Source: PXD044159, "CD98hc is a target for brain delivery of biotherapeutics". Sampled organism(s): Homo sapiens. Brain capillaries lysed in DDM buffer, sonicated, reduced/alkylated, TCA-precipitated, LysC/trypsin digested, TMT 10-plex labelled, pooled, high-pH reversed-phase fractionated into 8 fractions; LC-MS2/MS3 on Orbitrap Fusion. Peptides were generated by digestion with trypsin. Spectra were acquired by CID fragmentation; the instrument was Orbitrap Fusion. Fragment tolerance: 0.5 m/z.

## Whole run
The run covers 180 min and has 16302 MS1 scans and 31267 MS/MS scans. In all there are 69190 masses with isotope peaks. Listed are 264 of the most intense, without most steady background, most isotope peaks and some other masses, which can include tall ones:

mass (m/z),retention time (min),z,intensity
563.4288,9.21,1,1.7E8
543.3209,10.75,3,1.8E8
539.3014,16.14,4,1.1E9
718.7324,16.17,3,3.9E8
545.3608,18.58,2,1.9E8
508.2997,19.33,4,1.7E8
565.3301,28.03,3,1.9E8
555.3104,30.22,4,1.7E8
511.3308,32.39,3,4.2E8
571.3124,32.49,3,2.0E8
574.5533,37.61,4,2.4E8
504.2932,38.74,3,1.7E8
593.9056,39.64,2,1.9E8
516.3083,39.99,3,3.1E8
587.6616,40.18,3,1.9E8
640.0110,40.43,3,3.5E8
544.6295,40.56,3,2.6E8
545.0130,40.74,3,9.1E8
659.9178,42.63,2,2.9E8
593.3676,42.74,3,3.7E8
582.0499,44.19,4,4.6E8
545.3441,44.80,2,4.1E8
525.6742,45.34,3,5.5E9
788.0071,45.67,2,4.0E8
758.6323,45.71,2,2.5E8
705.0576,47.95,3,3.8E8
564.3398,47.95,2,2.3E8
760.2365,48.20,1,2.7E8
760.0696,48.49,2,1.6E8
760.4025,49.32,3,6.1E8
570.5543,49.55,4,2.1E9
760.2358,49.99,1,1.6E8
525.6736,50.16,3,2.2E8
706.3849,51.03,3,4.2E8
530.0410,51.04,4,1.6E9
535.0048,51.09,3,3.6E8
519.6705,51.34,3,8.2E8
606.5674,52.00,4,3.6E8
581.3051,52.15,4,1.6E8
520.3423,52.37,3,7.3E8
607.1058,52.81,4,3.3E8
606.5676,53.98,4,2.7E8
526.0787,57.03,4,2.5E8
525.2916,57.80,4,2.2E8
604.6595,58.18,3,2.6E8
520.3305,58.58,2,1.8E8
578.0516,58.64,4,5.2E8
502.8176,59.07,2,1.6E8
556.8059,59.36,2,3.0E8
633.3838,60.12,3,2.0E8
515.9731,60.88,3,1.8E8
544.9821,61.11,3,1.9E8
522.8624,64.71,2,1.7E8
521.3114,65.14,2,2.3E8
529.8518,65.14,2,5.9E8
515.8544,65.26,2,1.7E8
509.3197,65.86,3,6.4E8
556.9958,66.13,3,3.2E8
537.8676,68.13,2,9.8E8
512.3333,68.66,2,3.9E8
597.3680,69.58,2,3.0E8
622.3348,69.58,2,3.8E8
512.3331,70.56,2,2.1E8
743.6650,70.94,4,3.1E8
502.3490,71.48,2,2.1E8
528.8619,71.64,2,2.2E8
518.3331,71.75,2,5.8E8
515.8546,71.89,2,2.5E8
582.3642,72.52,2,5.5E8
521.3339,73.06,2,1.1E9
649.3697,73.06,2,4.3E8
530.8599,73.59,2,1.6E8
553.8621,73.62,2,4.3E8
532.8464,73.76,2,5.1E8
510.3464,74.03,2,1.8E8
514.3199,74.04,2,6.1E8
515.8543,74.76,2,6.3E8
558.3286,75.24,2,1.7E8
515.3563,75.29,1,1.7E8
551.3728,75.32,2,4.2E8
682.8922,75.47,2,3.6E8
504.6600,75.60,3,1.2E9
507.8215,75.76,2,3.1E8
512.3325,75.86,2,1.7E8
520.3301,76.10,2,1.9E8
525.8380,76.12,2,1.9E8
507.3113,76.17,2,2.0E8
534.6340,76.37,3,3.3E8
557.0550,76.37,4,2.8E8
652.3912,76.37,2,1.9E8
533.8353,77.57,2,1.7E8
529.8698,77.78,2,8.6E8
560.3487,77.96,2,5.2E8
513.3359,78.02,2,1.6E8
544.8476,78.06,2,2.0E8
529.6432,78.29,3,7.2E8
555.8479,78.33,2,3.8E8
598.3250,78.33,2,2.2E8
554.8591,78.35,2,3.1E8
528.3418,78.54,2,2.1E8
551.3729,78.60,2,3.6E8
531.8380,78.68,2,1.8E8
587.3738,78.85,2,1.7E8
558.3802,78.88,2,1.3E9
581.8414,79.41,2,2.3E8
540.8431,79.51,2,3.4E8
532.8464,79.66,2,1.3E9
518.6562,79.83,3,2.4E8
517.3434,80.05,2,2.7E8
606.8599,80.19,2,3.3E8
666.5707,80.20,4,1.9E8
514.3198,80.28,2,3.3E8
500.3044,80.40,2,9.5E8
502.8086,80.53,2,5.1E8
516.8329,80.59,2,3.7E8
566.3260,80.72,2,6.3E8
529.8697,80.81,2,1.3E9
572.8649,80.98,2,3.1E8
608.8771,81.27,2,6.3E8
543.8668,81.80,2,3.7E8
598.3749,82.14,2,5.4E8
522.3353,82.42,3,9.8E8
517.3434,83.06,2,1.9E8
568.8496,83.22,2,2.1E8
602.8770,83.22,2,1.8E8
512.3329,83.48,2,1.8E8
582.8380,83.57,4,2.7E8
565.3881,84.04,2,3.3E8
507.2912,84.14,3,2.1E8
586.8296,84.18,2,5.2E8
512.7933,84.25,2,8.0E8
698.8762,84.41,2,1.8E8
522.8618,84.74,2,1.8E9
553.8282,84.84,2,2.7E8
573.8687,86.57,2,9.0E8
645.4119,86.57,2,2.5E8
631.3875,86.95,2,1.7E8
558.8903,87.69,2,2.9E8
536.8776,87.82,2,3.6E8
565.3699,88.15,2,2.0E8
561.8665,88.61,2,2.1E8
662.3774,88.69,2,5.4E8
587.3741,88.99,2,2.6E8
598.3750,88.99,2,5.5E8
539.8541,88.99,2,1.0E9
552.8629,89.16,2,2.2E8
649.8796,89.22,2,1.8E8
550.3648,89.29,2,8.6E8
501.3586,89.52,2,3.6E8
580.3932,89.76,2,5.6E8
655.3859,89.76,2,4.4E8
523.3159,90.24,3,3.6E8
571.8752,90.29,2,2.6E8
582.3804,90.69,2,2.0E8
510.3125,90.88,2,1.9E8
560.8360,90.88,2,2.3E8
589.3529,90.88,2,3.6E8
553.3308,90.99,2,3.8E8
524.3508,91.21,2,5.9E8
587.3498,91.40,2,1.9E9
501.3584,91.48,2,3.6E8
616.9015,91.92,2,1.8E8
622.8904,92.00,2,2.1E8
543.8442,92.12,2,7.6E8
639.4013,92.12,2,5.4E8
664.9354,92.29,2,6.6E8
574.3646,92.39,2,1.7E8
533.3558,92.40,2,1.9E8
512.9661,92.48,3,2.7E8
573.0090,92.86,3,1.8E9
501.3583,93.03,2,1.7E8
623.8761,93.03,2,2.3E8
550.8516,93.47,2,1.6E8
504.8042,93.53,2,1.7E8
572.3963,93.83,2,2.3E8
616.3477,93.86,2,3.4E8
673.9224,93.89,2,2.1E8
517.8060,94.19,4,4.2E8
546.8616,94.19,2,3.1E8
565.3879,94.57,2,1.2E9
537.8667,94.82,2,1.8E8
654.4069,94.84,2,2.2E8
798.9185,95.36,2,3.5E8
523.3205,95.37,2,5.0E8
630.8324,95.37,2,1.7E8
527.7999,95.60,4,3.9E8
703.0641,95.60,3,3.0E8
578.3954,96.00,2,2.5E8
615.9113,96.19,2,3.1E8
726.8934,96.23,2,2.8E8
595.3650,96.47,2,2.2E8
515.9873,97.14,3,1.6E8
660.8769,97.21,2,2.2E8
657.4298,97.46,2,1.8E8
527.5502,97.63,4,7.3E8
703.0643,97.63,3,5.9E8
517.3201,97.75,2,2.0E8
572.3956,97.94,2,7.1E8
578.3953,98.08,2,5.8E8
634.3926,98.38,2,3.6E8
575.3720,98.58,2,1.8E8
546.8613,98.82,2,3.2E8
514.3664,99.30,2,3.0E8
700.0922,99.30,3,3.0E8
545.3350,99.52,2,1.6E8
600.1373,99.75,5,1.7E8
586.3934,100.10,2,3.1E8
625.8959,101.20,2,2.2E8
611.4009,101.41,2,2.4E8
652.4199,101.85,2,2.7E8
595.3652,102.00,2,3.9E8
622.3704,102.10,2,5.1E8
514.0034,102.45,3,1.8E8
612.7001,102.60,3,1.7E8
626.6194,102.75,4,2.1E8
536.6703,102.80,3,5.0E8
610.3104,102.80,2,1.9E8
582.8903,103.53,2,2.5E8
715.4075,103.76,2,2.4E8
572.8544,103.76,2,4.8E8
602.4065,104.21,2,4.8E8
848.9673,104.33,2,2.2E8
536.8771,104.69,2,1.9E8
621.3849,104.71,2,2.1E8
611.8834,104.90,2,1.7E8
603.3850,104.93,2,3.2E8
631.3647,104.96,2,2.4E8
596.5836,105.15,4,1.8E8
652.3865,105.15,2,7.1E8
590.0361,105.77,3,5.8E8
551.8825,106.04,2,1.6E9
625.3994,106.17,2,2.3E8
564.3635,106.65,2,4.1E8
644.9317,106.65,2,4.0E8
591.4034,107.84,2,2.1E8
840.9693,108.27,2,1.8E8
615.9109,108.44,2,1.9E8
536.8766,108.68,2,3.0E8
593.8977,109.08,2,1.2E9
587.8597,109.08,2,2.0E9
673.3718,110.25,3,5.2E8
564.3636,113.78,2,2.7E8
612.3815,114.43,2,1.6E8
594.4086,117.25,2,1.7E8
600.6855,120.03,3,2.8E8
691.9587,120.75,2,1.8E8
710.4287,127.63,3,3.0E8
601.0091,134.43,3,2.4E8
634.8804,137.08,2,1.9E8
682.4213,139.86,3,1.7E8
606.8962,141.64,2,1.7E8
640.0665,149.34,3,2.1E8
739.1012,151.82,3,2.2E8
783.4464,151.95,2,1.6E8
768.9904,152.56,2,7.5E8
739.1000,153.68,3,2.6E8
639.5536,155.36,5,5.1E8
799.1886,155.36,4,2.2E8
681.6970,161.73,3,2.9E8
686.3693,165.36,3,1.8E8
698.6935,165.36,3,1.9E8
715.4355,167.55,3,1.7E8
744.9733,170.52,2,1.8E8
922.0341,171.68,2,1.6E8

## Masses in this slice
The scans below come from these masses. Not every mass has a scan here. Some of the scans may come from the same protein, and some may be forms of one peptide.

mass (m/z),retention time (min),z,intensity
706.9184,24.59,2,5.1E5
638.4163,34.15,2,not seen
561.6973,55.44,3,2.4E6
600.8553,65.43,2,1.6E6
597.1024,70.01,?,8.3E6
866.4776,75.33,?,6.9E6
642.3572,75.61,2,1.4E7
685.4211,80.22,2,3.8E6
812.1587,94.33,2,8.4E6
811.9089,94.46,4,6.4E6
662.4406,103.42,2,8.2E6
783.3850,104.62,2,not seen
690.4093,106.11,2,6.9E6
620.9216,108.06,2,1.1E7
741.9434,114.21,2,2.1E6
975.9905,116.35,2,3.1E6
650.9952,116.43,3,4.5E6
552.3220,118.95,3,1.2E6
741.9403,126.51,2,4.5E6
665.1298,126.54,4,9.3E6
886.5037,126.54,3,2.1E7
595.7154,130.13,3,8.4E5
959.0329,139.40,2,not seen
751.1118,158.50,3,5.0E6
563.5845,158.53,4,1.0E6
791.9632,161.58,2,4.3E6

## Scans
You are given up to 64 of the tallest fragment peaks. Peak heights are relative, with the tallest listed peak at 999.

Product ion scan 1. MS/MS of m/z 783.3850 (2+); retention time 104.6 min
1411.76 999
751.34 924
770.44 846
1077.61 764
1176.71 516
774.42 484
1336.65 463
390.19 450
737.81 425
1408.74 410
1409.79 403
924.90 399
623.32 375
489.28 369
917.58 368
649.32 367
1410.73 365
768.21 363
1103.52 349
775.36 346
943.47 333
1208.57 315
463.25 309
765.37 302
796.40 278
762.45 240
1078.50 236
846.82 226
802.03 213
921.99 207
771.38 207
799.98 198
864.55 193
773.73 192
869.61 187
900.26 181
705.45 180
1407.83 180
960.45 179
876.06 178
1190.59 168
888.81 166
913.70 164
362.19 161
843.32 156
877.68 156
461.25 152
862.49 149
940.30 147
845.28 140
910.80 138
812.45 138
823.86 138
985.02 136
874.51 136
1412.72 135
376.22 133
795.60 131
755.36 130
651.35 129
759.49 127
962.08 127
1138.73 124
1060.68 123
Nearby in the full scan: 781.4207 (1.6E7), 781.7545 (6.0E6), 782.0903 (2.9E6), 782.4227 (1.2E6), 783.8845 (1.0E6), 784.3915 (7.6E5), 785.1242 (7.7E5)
Best candidate: (tmt)-C(cam)VC(cam)FFC(cam)SK(tmt)
Conf.: confident, 99%
Source protein: DNA-directed RNA polymerase II subunit RPB1 (POLR2A, P24928)
Explained peaks: [(376.22, "y1"), (463.25, "y2"), (623.32, "y3"), (770.44, "y4"), (917.58, "y5"), (1077.61, "y6"), (1176.71, "y7"), (390.19, "b1"), (489.28, "b2"), (649.32, "b3"), (796.40, "b4"), (943.47, "b5"), (1103.52, "b6"), (1190.59, "b7"), (362.19, "a1"), (461.25, "a2"), (774.42, "prec-H2O 2+"), (771.38, "y4 M+1"), (1078.50, "y6 M+1")]

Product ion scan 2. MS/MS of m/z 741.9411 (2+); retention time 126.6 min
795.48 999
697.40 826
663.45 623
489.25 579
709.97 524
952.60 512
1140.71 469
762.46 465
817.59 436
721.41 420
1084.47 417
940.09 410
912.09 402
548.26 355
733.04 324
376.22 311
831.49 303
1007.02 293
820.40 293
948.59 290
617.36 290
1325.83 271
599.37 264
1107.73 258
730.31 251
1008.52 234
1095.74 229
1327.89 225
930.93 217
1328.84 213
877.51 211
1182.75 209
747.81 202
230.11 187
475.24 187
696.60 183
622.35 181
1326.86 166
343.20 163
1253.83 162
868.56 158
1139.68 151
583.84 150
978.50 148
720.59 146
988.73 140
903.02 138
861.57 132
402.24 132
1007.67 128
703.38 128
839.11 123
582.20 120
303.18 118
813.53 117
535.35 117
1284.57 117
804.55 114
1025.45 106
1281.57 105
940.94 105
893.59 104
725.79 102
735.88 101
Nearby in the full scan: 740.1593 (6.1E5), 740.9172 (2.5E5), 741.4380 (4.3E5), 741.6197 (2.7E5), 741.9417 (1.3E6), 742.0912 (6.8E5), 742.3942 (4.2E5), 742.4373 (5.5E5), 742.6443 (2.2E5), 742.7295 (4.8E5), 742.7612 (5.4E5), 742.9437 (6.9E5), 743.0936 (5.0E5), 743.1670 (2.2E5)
Best candidate: (tmt)-ASFSVVGMVK(tmt)
Conf.: confident, 99%
Source protein: Wolframin (WFS1, O76024)
Explained peaks: [(376.22, "y1"), (475.24, "y2"), (663.45, "y4"), (762.46, "y5"), (861.57, "y6"), (948.59, "y7"), (1095.74, "y8"), (548.26, "y8 2+"), (1182.75, "y9"), (535.35, "b3"), (622.35, "b4"), (721.41, "b5"), (820.40, "b6"), (877.51, "b7"), (1008.52, "b8"), (1107.73, "b9"), (703.38, "b5-H2O"), (733.04, "prec-H2O 2+")]

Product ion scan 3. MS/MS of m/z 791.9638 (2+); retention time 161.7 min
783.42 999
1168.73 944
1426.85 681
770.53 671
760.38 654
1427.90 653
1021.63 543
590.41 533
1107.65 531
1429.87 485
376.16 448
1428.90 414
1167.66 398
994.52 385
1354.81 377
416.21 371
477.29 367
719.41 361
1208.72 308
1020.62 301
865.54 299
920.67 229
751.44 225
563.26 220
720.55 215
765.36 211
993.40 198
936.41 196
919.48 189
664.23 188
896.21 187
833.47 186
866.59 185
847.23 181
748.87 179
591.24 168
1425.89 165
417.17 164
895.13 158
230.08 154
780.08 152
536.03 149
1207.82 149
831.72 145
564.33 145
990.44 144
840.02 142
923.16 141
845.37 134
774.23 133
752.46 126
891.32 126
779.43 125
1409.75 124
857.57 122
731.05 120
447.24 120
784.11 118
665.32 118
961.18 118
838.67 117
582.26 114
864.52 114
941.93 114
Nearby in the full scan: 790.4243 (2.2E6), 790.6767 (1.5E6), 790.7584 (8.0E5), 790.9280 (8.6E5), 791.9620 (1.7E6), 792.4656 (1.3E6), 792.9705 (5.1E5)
Best candidate: (tmt)-WFTSLELTK(tmt)
Conf.: confident, 99%
Source protein: Wolframin (WFS1, O76024)
Explained peaks: [(376.16, "y1"), (477.29, "y2"), (590.41, "y3"), (719.41, "y4"), (919.48, "y6"), (1020.62, "y7"), (1167.66, "y8"), (416.21, "b1"), (563.26, "b2"), (664.23, "b3"), (751.44, "b4"), (864.52, "b5"), (993.40, "b6"), (783.42, "prec-H2O 2+"), (591.24, "y3 M+1"), (720.55, "y4 M+1"), (752.46, "b4 M+1")]

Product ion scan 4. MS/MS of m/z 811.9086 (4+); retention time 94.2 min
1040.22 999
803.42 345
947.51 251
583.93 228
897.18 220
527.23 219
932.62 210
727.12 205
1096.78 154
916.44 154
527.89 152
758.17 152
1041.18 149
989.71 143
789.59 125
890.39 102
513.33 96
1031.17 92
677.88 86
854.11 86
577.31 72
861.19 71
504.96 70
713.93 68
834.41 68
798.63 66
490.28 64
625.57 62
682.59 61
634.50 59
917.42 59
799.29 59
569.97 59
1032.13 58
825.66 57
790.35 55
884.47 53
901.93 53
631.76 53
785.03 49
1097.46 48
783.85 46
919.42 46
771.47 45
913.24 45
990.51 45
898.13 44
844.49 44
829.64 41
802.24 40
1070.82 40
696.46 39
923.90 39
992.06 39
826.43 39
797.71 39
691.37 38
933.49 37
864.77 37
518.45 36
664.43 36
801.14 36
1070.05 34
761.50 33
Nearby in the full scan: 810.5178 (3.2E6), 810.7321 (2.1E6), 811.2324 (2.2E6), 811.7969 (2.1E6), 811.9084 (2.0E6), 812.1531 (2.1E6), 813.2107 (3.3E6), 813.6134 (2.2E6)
Best candidate: (tmt)-VYYFNHITNASQWERPSGNSSSGGK(tmt)
Conf.: confident, 99%
Source protein: Peptidyl-prolyl cis-trans isomerase NIMA-interacting 1 (PIN1, Q13526)
Explained peaks: [(490.28, "y3"), (577.31, "y4"), (664.43, "y5"), (696.46, "y12 2+"), (789.59, "y13 2+"), (897.18, "y15 2+"), (932.62, "y16 2+"), (989.71, "y17 2+"), (1040.22, "y18 2+"), (1096.78, "y19 2+"), (916.44, "b5"), (527.23, "b6 2+"), (583.93, "b7 2+"), (727.12, "b10 2+"), (890.39, "b21 3+"), (1031.17, "y18-H2O 2+"), (917.42, "b5 M+1")]

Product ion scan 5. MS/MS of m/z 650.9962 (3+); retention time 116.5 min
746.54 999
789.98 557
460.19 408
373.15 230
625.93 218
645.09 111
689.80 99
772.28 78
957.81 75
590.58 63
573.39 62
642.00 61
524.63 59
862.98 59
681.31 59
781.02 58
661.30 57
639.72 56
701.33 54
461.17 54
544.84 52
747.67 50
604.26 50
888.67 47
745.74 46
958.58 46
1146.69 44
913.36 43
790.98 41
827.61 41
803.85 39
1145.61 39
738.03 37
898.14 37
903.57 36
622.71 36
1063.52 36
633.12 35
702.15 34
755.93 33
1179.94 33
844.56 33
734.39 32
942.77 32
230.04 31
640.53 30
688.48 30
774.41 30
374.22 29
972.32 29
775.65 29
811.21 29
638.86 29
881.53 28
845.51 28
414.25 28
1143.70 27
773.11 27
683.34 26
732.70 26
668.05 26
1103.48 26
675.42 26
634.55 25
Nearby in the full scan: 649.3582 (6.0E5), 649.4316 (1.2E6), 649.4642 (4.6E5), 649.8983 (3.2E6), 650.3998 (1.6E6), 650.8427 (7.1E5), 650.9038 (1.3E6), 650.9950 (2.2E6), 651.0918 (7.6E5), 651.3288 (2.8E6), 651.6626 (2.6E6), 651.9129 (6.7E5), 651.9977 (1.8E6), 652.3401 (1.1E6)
Best candidate: (tmt)-AISC(cam)LNC(cam)MAQLSPTR
Conf.: confident, 99%
Source protein: Wolframin (WFS1, O76024)
Explained peaks: [(373.15, "y3"), (460.19, "y4"), (573.39, "y5"), (701.33, "y6"), (772.28, "y7"), (903.57, "y8"), (1063.52, "y9"), (414.25, "b2"), (661.30, "b4"), (774.41, "b5"), (625.93, "b9 2+"), (689.80, "b10 2+"), (746.54, "b11 2+"), (789.98, "b12 2+"), (683.34, "y6-H2O"), (645.09, "prec-H2O 3+"), (374.22, "y3 M+1"), (461.17, "y4 M+1"), (773.11, "y7 M+1")]

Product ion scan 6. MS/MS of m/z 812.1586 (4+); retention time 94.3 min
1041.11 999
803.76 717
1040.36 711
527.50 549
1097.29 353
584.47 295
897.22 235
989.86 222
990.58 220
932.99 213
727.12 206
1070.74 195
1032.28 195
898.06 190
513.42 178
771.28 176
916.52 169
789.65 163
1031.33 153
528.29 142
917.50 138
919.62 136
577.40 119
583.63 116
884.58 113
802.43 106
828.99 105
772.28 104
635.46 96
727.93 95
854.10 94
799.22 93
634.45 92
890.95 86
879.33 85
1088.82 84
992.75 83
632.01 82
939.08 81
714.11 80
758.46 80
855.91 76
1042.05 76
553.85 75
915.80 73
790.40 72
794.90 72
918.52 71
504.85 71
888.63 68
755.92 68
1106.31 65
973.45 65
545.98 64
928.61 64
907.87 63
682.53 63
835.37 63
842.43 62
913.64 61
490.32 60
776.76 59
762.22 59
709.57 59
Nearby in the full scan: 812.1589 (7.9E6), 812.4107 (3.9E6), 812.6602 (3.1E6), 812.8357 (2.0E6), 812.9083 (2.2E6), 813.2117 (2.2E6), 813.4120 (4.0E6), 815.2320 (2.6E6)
Best candidate: (tmt)-VYYFNHITNASQ(deam)WERPSGNSSSGGK(tmt)
Conf.: possible, 45%
Next best: (tmt)-VYYFNHITNASQWERPSGNSSSGGK(tmt) via the M+1 peak - possible, 40%; (tmt)-VYYFNHITN(deam)ASQWERPSGNSSSGGK(tmt) - unlikely, 10%
Source protein: Peptidyl-prolyl cis-trans isomerase NIMA-interacting 1 (PIN1, Q13526)
Explained peaks for the first candidate: [(490.32, "y3"), (577.40, "y4"), (553.85, "y10 2+"), (632.01, "y11 2+"), (789.65, "y13 2+"), (854.10, "y14 2+"), (932.99, "y16 2+"), (989.86, "y17 2+"), (1040.36, "y18 2+"), (1097.29, "y19 2+"), (802.43, "b4"), (916.52, "b5"), (527.50, "b6 2+"), (634.45, "b8 2+"), (727.12, "b10 2+"), (992.75, "b14 2+"), (1070.74, "b15 2+")]

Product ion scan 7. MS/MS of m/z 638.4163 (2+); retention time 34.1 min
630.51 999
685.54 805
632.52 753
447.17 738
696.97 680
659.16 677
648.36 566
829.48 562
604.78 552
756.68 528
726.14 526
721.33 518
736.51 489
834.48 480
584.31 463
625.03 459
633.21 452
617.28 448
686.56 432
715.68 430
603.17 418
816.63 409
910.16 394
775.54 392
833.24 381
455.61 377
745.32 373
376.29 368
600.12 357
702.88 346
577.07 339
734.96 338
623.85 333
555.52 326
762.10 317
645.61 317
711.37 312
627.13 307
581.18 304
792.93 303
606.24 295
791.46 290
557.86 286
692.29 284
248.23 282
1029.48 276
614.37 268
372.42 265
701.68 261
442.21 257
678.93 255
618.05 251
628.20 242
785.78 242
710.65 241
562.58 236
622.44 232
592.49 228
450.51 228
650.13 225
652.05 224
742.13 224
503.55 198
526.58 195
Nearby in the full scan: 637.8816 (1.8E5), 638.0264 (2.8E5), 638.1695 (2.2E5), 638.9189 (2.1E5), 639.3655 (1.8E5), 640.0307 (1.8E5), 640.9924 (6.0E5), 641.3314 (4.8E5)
Best candidate: (tmt)-VLLHHAK(tmt)
Conf.: probable, 90%
Source protein: Patatin-like phospholipase domain-containing protein 6 (PNPLA6, Q8IY17)
Explained peaks: [(376.29, "y1"), (447.17, "y2"), (584.31, "y3"), (721.33, "y4"), (834.48, "y5"), (442.21, "b2"), (692.29, "b4"), (829.48, "b5")]

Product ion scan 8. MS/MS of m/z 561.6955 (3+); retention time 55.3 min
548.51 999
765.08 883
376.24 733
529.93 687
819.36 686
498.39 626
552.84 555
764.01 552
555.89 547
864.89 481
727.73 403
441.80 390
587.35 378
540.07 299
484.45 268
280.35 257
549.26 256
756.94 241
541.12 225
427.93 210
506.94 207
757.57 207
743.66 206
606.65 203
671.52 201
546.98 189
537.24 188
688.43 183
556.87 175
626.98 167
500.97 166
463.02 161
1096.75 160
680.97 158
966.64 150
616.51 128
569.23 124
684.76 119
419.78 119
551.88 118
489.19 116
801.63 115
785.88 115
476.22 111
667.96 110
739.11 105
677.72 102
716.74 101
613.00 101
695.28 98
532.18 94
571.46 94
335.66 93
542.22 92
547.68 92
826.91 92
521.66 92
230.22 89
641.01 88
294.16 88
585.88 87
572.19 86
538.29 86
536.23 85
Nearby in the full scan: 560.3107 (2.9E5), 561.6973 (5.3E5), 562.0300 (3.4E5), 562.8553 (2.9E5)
Best candidate: (tmt)-K(tmt)PPTLQPSK(tmt)
Conf.: confident, 99%
Source protein: BRD4-interacting chromatin-remodeling complex-associated protein (BICRA, Q9NZM4)
Explained peaks: [(376.24, "y1"), (688.43, "y4"), (801.63, "y5"), (1096.75, "y8"), (587.35, "b1"), (441.80, "b4 2+"), (498.39, "b5 2+"), (555.89, "prec-H2O 3+")]

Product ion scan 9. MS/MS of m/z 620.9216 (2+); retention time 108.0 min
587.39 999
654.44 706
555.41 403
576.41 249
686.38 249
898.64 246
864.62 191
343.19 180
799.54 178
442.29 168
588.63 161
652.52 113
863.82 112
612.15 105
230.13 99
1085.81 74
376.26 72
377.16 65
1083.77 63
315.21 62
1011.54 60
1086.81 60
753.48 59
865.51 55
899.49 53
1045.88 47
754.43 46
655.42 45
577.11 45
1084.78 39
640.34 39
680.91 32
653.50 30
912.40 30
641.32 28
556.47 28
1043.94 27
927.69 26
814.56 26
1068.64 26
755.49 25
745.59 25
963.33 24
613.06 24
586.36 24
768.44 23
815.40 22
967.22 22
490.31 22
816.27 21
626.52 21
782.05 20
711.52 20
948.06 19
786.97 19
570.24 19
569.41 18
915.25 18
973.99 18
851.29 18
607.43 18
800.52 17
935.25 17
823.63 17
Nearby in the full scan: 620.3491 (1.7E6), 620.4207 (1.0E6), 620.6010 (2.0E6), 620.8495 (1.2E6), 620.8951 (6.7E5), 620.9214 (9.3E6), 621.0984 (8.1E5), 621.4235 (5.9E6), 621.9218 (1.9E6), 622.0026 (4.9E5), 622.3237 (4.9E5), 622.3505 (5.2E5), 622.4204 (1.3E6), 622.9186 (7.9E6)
Best candidate: (tmt)-IVLVPNK(tmt)
Conf.: confident, 99%
Source protein: Sterol 26-hydroxylase, mitochondrial (CYP27A1, Q02318)
Explained peaks: [(376.26, "y1"), (490.31, "y2"), (587.39, "y3"), (686.38, "y4"), (799.54, "y5"), (898.64, "y6"), (343.19, "b1"), (442.29, "b2"), (555.41, "b3"), (654.44, "b4"), (865.51, "b6"), (315.21, "a1"), (612.15, "prec-H2O 2+"), (556.47, "b3 M+1"), (655.42, "b4 M+1"), (800.52, "y5 M+1"), (899.49, "y6 M+1")]

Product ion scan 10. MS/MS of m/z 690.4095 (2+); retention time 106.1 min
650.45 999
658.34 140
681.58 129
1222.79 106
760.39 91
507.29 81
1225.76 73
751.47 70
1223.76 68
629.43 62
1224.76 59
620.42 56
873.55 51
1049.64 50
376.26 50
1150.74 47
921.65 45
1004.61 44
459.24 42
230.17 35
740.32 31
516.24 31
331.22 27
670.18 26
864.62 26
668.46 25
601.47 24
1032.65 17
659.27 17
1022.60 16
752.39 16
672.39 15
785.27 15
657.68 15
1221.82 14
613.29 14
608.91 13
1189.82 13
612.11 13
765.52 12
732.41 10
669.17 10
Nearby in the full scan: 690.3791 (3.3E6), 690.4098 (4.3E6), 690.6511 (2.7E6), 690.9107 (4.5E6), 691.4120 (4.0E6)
Best candidate: (tmt)-TQGLMIMK(tmt)
Conf.: confident, 99%
Source protein: Receptor-interacting serine/threonine-protein kinase 1 (RIPK1, Q13546)
Explained peaks: [(376.26, "y1"), (507.29, "y2"), (620.42, "y3"), (751.47, "y4"), (864.62, "y5"), (921.65, "y6"), (1049.64, "y7"), (331.22, "b1"), (459.24, "b2"), (516.24, "b3"), (629.43, "b4"), (760.39, "b5"), (873.55, "b6"), (1004.61, "b7"), (601.47, "a4"), (681.58, "prec-H2O 2+"), (752.39, "y4 M+1")]

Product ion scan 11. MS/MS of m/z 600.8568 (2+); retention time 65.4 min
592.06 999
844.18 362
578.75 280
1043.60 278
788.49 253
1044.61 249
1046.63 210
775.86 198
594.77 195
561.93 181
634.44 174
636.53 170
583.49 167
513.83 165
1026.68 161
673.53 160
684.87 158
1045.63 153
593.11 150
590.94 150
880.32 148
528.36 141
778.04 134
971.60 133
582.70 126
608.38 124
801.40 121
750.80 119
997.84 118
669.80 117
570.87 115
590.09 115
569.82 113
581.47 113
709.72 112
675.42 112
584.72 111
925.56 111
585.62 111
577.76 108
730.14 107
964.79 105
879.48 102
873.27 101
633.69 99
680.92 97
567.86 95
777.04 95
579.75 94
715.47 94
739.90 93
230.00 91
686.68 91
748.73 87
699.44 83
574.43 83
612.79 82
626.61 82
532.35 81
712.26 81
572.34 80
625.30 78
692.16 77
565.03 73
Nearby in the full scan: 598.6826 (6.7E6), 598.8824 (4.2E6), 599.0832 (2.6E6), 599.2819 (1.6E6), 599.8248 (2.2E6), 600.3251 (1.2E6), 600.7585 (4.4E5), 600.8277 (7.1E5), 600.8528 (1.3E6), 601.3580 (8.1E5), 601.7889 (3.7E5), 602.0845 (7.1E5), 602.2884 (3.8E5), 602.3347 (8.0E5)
Best candidate: (tmt)-GLQFLHTR
Conf.: confident, 99%
Source protein: Serine/threonine-protein kinase WNK3 (WNK3, Q9BYP7) (or a close relative)
Explained peaks: [(673.53, "y5"), (801.40, "y6"), (528.36, "b3"), (675.42, "b4"), (788.49, "b5"), (925.56, "b6"), (1026.68, "b7"), (592.06, "prec-H2O 2+")]

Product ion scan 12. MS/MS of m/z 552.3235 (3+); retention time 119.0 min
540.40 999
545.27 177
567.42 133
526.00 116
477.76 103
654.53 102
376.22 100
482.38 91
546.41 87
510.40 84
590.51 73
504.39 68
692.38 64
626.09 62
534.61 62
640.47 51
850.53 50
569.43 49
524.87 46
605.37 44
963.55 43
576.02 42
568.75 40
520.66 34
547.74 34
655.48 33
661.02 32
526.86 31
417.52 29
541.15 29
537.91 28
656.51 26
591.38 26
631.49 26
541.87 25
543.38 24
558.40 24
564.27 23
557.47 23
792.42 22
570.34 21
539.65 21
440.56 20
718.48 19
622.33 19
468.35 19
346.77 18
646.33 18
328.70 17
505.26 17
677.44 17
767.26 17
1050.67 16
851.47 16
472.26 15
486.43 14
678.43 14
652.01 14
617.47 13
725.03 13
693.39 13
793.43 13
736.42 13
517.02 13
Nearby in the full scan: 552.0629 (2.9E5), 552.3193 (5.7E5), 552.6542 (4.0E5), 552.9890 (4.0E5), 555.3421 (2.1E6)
Best candidate: (tmt)-IYVMNISTQK(tmt)
Conf.: probable, 90%
Source protein: Protein piccolo (PCLO, Q9Y6V0)
Explained peaks: [(376.22, "y1"), (504.39, "y2"), (692.38, "y4"), (850.53, "b5"), (963.55, "b6"), (482.38, "b6 2+"), (640.47, "b9 2+"), (567.42, "b8-H2O 2+"), (526.00, "y7 2+ or b7 2+"), (505.26, "y2 M+1"), (693.39, "y4 M+1"), (851.47, "b5 M+1")]

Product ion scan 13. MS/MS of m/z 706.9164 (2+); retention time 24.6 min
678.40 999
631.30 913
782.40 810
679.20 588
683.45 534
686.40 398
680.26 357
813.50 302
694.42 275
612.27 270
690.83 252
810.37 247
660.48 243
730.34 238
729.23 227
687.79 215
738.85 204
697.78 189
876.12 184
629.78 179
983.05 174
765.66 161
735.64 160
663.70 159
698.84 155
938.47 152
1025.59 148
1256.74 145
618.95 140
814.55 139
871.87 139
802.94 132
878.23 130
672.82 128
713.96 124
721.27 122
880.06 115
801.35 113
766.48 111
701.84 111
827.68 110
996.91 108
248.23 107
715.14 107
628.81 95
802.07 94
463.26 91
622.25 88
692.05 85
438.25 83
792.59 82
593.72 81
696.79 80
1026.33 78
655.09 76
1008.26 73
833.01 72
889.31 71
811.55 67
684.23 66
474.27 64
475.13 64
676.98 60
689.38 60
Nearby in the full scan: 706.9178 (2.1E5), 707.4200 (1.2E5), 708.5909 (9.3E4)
Best candidate: (tmt)-SASHAVPASK(tmt)
Conf.: confident, 99%
Source protein: Optic atrophy 3 protein (OPA3, Q9H6K4)
Explained peaks: [(463.26, "y2"), (631.30, "y4"), (730.34, "y5"), (801.35, "y6"), (938.47, "y7"), (1025.59, "y8"), (612.27, "b4"), (683.45, "b5"), (782.40, "b6"), (697.78, "prec-H2O 2+")]

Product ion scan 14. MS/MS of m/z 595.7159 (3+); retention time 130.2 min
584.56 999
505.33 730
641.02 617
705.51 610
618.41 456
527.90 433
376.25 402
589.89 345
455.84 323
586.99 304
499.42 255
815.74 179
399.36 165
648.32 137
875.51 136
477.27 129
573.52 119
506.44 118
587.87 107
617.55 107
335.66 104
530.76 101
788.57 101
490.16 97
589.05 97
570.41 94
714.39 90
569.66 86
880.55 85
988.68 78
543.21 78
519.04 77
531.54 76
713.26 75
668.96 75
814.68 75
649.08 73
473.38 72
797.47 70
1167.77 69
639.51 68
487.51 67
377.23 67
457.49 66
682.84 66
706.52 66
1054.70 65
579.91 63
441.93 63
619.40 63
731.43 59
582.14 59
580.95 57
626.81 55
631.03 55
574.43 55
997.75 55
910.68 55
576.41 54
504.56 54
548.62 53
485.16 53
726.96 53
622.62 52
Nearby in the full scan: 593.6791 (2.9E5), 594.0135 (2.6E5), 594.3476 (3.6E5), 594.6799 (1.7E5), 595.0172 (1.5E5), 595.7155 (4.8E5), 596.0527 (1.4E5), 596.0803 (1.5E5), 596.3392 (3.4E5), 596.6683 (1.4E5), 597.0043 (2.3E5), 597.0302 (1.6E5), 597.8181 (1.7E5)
Best candidate: (tmt)-RVNVVLSGLLEK(tmt)
Conf.: confident, 99%
Source protein: LON peptidase N-terminal domain and RING finger protein 2 (LONRF2, Q1L5Z9)
Explained peaks: [(376.25, "y1"), (505.33, "y2"), (618.41, "y3"), (731.43, "y4"), (788.57, "y5"), (875.51, "y6"), (988.68, "y7"), (797.47, "b5"), (399.36, "b5 2+"), (910.68, "b6"), (455.84, "b6 2+"), (997.75, "b7"), (499.42, "b7 2+"), (1054.70, "b8"), (527.90, "b8 2+"), (1167.77, "b9"), (584.56, "b9 2+"), (641.02, "b10 2+"), (705.51, "b11 2+"), (714.39, "y4-NH3"), (589.89, "prec-H2O 3+"), (377.23, "y1 M+1"), (506.44, "y2 M+1"), (619.40, "y3 M+1")]

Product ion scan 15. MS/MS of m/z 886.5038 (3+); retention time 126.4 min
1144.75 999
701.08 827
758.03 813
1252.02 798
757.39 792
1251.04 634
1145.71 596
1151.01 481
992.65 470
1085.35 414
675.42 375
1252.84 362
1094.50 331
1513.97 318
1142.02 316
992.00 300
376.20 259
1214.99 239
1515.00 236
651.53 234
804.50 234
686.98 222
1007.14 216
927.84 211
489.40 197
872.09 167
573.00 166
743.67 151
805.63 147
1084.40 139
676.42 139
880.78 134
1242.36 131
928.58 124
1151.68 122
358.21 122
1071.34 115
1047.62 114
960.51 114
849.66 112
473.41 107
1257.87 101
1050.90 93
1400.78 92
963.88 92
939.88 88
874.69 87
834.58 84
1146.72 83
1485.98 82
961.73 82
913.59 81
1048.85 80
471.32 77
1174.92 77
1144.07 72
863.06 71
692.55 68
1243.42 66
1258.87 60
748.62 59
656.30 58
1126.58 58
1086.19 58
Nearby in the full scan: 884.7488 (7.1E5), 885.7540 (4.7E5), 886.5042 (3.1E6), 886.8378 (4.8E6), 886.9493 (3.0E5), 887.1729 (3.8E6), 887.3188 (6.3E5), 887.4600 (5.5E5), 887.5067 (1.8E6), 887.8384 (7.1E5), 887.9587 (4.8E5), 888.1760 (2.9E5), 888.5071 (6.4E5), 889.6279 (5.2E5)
Best candidate: (tmt)-QLSSSGRPTASVIPSGVEWIK(tmt)
Conf.: confident, 99%
Source protein: Sulfide:quinone oxidoreductase, mitochondrial (SQOR, Q9Y6N5)
Explained peaks: [(376.20, "y1"), (489.40, "y2"), (675.42, "y3"), (804.50, "y4"), (960.51, "y6"), (1047.62, "y7"), (1144.75, "y8"), (1257.87, "y9"), (963.88, "y16 2+"), (1007.14, "y17 2+"), (1050.90, "y18 2+"), (1094.50, "y19 2+"), (1151.01, "y20 2+"), (358.21, "b1"), (471.32, "b2"), (473.41, "b7 2+"), (651.53, "b11 2+"), (1400.78, "b12"), (1513.97, "b13"), (757.39, "b13 2+"), (849.66, "b15 2+"), (927.84, "b17 2+"), (992.00, "b18 2+"), (1085.35, "b19 2+"), (1142.02, "b20 2+"), (928.58, "b7-NH3"), (748.62, "b13-H2O 2+"), (701.08, "b12 2+ or y18 3+"), (880.78, "prec-H2O 3+"), (676.42, "y3 M+1"), (805.63, "y4 M+1"), (1145.71, "y8 M+1"), (1258.87, "y9 M+1")]

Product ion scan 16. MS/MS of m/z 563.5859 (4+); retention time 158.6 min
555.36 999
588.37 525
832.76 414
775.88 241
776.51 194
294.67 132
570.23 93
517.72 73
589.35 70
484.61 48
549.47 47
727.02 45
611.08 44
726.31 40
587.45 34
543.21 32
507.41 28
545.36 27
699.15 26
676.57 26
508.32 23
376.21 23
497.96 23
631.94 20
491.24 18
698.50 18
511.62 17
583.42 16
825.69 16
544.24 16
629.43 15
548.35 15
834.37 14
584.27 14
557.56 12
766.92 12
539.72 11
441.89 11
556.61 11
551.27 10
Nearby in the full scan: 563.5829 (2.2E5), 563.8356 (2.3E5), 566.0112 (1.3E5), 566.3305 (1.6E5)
Best candidate: (tmt)-AALVGGTTMIIGHVLPDK(tmt)
Conf.: confident, 99%
Source protein: Dihydropyrimidinase-related protein 5 (DPYSL5, Q9BPU6)
Explained peaks: [(376.21, "y1"), (588.37, "y3"), (294.67, "y3 2+"), (497.96, "y7 2+"), (611.08, "y9 2+"), (676.57, "y10 2+"), (726.31, "b13 2+"), (775.88, "b14 2+"), (832.76, "b15 2+"), (570.23, "y3-H2O"), (507.41, "b9-H2O 2+"), (589.35, "y3 M+1")]

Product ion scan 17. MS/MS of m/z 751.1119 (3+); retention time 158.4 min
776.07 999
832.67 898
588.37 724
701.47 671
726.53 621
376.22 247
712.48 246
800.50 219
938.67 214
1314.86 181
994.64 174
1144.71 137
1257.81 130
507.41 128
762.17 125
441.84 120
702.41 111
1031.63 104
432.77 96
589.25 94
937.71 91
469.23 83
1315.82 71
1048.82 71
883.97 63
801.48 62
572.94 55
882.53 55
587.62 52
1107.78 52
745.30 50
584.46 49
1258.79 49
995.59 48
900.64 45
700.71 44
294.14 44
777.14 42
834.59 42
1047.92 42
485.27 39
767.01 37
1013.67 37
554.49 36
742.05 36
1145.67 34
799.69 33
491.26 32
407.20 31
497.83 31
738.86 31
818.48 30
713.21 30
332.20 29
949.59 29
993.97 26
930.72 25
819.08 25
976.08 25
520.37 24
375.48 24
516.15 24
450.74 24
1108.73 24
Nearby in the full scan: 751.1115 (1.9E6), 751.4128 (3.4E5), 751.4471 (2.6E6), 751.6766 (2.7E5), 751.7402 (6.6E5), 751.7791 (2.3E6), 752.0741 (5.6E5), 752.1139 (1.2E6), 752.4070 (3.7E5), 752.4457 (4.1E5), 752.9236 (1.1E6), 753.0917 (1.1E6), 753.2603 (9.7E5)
Same neutral mass as scan 16, at another charge and at about the same time. Recurring here: that scan's b13 2+, b14 2+, b15 2+, y1, y3 and y7 2+.
Best candidate: (tmt)-AALVGGTTMIIGHVLPDK(tmt)
Conf.: confident, 99%
Source protein: Dihydropyrimidinase-related protein 5 (DPYSL5, Q9BPU6)
Explained peaks: [(376.22, "y1"), (491.26, "y2"), (588.37, "y3"), (701.47, "y4"), (800.50, "y5"), (937.71, "y6"), (469.23, "y6 2+"), (994.64, "y7"), (497.83, "y7 2+"), (1107.78, "y8"), (554.49, "y8 2+"), (834.59, "y14 2+"), (883.97, "y15 2+"), (976.08, "y17 2+"), (584.46, "b4"), (900.64, "b8"), (1031.63, "b9"), (1144.71, "b10"), (572.94, "b10 2+"), (1257.81, "b11"), (1314.86, "b12"), (726.53, "b13 2+"), (776.07, "b14 2+"), (832.67, "b15 2+"), (938.67, "b17 2+"), (882.53, "b8-H2O"), (507.41, "b9-H2O 2+"), (767.01, "b14-H2O 2+"), (589.25, "y3 M+1"), (702.41, "y4 M+1"), (801.48, "y5 M+1"), (995.59, "y7 M+1"), (1108.73, "y8 M+1"), (1145.67, "b10 M+1"), (1258.79, "b11 M+1"), (1315.82, "b12 M+1")]

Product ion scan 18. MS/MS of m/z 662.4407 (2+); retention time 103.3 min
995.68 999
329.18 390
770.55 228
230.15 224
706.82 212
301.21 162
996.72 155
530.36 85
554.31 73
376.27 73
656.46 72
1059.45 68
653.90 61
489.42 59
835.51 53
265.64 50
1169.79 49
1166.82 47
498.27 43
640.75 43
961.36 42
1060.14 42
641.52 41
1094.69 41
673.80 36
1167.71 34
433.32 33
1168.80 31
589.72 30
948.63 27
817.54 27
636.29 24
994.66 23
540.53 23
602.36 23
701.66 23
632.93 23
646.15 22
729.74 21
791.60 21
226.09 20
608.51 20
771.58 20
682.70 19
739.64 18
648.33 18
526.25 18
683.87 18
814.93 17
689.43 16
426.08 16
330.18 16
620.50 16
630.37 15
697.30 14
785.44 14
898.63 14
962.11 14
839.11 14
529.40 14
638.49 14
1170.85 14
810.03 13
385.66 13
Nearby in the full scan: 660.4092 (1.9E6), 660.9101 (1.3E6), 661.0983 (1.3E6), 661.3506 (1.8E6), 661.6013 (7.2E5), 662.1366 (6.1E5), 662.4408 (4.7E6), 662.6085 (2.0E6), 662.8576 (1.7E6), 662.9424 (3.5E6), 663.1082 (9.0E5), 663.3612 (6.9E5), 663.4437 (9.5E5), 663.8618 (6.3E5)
Best candidate: (tmt)-VPQPAILK(tmt)
Conf.: confident, 99%
Source protein: DNA-directed RNA polymerase II subunit RPB1 (POLR2A, P24928)
Explained peaks: [(376.27, "y1"), (489.42, "y2"), (602.36, "y3"), (770.55, "y5"), (995.68, "y7"), (498.27, "y7 2+"), (329.18, "b1"), (554.31, "b3"), (835.51, "b6"), (948.63, "b7"), (656.46, "y4-NH3"), (817.54, "b6-H2O"), (301.21, "a1"), (771.58, "y5 M+1"), (996.72, "y7 M+1")]

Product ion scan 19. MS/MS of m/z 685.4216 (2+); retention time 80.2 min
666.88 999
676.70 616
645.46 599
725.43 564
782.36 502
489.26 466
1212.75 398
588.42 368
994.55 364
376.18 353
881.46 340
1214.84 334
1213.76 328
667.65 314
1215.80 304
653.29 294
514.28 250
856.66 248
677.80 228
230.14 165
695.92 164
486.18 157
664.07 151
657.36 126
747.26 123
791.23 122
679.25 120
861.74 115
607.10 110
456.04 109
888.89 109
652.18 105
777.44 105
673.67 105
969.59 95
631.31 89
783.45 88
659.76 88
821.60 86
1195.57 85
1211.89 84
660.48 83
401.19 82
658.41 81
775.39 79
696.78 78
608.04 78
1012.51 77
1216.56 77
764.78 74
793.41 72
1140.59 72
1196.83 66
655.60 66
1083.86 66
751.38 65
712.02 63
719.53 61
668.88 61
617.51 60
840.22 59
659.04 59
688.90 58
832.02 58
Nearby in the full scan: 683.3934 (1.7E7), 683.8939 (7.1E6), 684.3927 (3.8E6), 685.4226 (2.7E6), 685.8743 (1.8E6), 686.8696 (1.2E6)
Best candidate: (tmt)-GNLMHVLK(tmt)
Conf.: confident, 99%
Source protein: Receptor-interacting serine/threonine-protein kinase 1 (RIPK1, Q13546)
Explained peaks: [(376.18, "y1"), (489.26, "y2"), (588.42, "y3"), (725.43, "y4"), (969.59, "y6"), (401.19, "b2"), (514.28, "b3"), (645.46, "b4"), (782.36, "b5"), (881.46, "b6"), (994.55, "b7"), (486.18, "a3"), (676.70, "prec-H2O 2+"), (783.45, "b5 M+1")]

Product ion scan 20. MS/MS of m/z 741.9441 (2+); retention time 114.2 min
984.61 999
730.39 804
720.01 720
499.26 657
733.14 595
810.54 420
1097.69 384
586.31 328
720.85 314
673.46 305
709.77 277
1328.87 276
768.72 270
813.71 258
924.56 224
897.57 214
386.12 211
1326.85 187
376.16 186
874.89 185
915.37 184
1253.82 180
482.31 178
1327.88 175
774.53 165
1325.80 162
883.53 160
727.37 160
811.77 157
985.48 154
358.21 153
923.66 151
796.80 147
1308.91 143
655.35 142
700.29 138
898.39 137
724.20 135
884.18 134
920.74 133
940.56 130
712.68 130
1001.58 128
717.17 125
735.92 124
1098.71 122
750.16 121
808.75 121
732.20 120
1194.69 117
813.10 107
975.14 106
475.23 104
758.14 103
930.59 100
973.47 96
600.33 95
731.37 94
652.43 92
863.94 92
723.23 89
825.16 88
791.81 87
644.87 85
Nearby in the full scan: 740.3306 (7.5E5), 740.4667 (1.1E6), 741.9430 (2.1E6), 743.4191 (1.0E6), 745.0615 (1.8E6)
Best candidate: (tmt)-GVLSSPLTPLNR
Conf.: confident, 99%
Source protein: Arf-GAP with dual PH domain-containing protein 2 (ADAP2, Q9NPF8)
Explained peaks: [(499.26, "y4"), (600.33, "y5"), (810.54, "y7"), (897.57, "y8"), (984.61, "y9"), (1097.69, "y10"), (586.31, "b4"), (673.46, "b5"), (883.53, "b7"), (1194.69, "b10"), (1308.91, "b11"), (655.35, "b5-H2O"), (358.21, "a2"), (482.31, "y4-NH3 or b3-NH3"), (733.14, "prec-H2O 2+"), (898.39, "y8 M+1"), (985.48, "y9 M+1"), (1098.71, "y10 M+1")]

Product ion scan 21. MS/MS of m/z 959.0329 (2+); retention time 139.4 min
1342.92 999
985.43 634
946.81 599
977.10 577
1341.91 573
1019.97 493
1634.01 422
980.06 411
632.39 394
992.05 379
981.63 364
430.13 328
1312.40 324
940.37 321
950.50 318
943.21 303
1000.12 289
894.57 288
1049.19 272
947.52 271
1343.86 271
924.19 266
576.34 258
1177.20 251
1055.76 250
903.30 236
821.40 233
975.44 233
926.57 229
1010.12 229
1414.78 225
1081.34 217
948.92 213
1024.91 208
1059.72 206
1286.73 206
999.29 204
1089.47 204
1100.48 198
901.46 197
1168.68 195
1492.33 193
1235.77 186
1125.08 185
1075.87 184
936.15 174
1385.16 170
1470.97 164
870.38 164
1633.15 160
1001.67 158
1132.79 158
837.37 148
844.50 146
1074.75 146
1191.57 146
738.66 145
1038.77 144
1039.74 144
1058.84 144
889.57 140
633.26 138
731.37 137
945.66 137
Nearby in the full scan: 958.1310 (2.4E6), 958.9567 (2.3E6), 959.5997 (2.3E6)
Best candidate: HFYQPIWTLVGAGAK(tmt)
Conf.: confident, 99%
Source protein: Sulfide:quinone oxidoreductase, mitochondrial (SQOR, Q9Y6N5)
Explained peaks: [(632.39, "y5"), (731.37, "y6"), (844.50, "y7"), (945.66, "y8"), (1341.91, "y11"), (1633.15, "y13"), (576.34, "b4"), (1342.92, "b11"), (1470.97, "b13"), (430.13, "b3-H2O"), (1168.68, "b9-H2O"), (950.50, "prec-H2O 2+"), (633.26, "y5 M+1"), (1343.86, "b11 M+1")]

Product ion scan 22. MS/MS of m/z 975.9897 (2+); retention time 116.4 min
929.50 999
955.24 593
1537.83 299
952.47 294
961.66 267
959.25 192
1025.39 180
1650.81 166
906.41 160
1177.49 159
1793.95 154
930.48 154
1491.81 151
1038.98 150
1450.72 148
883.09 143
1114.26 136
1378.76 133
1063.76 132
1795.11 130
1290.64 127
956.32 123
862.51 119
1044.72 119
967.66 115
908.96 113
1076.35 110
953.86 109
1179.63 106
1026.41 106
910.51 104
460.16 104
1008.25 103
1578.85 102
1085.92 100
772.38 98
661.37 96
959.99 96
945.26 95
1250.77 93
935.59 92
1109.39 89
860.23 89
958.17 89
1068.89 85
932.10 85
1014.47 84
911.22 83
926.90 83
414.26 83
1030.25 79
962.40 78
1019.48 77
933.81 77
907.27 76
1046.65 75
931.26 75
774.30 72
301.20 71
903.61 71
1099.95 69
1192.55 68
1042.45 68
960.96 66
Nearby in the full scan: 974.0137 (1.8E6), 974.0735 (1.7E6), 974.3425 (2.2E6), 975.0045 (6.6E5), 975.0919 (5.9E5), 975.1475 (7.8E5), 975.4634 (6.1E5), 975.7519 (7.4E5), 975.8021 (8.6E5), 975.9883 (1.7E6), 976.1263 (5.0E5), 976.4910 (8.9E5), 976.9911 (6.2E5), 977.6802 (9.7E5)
Same neutral mass as scan 5, at another charge and at about the same time. Shared peaks include that scan's b2, b4, b5, y4, y7, y8 and y9.
Best candidate: (tmt)-AISC(cam)LNC(cam)MAQLSPTR
Conf.: confident, 99%
Source protein: Wolframin (WFS1, O76024)
Explained peaks: [(460.16, "y4"), (772.38, "y7"), (903.61, "y8"), (1063.76, "y9"), (1177.49, "y10"), (1290.64, "y11"), (1450.72, "y12"), (1537.83, "y13"), (1650.81, "y14"), (301.20, "b1"), (414.26, "b2"), (661.37, "b4"), (774.30, "b5"), (1179.63, "b8"), (1250.77, "b9"), (1378.76, "b10"), (1491.81, "b11"), (1578.85, "b12"), (1046.65, "y9-NH3")]

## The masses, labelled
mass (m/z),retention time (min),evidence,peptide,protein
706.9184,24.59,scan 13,(tmt)-SASHAVPASK(tmt),OPA3
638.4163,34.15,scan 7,(tmt)-VLLHHAK(tmt),PNPLA6
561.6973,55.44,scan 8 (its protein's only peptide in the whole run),(tmt)-K(tmt)PPTLQPSK(tmt),BICRA (rests on one peptide)
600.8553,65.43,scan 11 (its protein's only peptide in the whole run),(tmt)-GLQFLHTR,WNK3 (or a close relative) (rests on one peptide)
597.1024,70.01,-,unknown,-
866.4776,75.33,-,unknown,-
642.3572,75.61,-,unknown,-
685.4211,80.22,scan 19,(tmt)-GNLMHVLK(tmt),RIPK1
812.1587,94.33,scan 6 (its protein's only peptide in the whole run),(tmt)-VYYFNHITNASQ(deam)WERPSGNSSSGGK(tmt) (modification uncertain),PIN1 (rests on one peptide)
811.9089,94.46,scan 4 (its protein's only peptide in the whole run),(tmt)-VYYFNHITNASQWERPSGNSSSGGK(tmt),PIN1 (rests on one peptide)
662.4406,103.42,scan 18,(tmt)-VPQPAILK(tmt),POLR2A
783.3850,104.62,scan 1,(tmt)-C(cam)VC(cam)FFC(cam)SK(tmt),POLR2A
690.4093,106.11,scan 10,(tmt)-TQGLMIMK(tmt),RIPK1
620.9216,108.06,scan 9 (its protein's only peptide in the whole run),(tmt)-IVLVPNK(tmt),CYP27A1 (rests on one peptide)
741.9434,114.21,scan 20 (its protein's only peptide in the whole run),(tmt)-GVLSSPLTPLNR,ADAP2 (rests on one peptide)
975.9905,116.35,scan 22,(tmt)-AISC(cam)LNC(cam)MAQLSPTR,WFS1
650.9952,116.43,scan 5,(tmt)-AISC(cam)LNC(cam)MAQLSPTR,WFS1
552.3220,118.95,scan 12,(tmt)-IYVMNISTQK(tmt),PCLO
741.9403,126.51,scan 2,(tmt)-ASFSVVGMVK(tmt),WFS1
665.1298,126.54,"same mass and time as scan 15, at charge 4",(tmt)-QLSSSGRPTASVIPSGVEWIK(tmt),SQOR
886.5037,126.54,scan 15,(tmt)-QLSSSGRPTASVIPSGVEWIK(tmt),SQOR
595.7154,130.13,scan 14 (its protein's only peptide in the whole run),(tmt)-RVNVVLSGLLEK(tmt),LONRF2 (rests on one peptide)
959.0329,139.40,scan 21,HFYQPIWTLVGAGAK(tmt),SQOR
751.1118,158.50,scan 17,(tmt)-AALVGGTTMIIGHVLPDK(tmt),DPYSL5
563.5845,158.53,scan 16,(tmt)-AALVGGTTMIIGHVLPDK(tmt),DPYSL5
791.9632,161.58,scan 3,(tmt)-WFTSLELTK(tmt),WFS1

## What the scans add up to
- Scans 1 and 18: 2 peptides of DNA-directed RNA polymerase II subunit RPB1 (POLR2A, P24928). These scans cover residues 109-116 and 574-581 of its 1970 residues.
- Scans 2, 3, 5 and 22: 3 peptides of Wolframin (WFS1, O76024). These scans cover residues 588-596, 616-625 and 844-858 of its 890 residues.
- Scans 10 and 19: 2 peptides of Receptor-interacting serine/threonine-protein kinase 1 (RIPK1, Q13546). These scans cover residues 38-45 and 98-105 of its 671 residues.
- Scans 15 and 21: 2 peptides of Sulfide:quinone oxidoreductase, mitochondrial (SQOR, Q9Y6N5). These scans cover residues 80-115 of its 450 residues.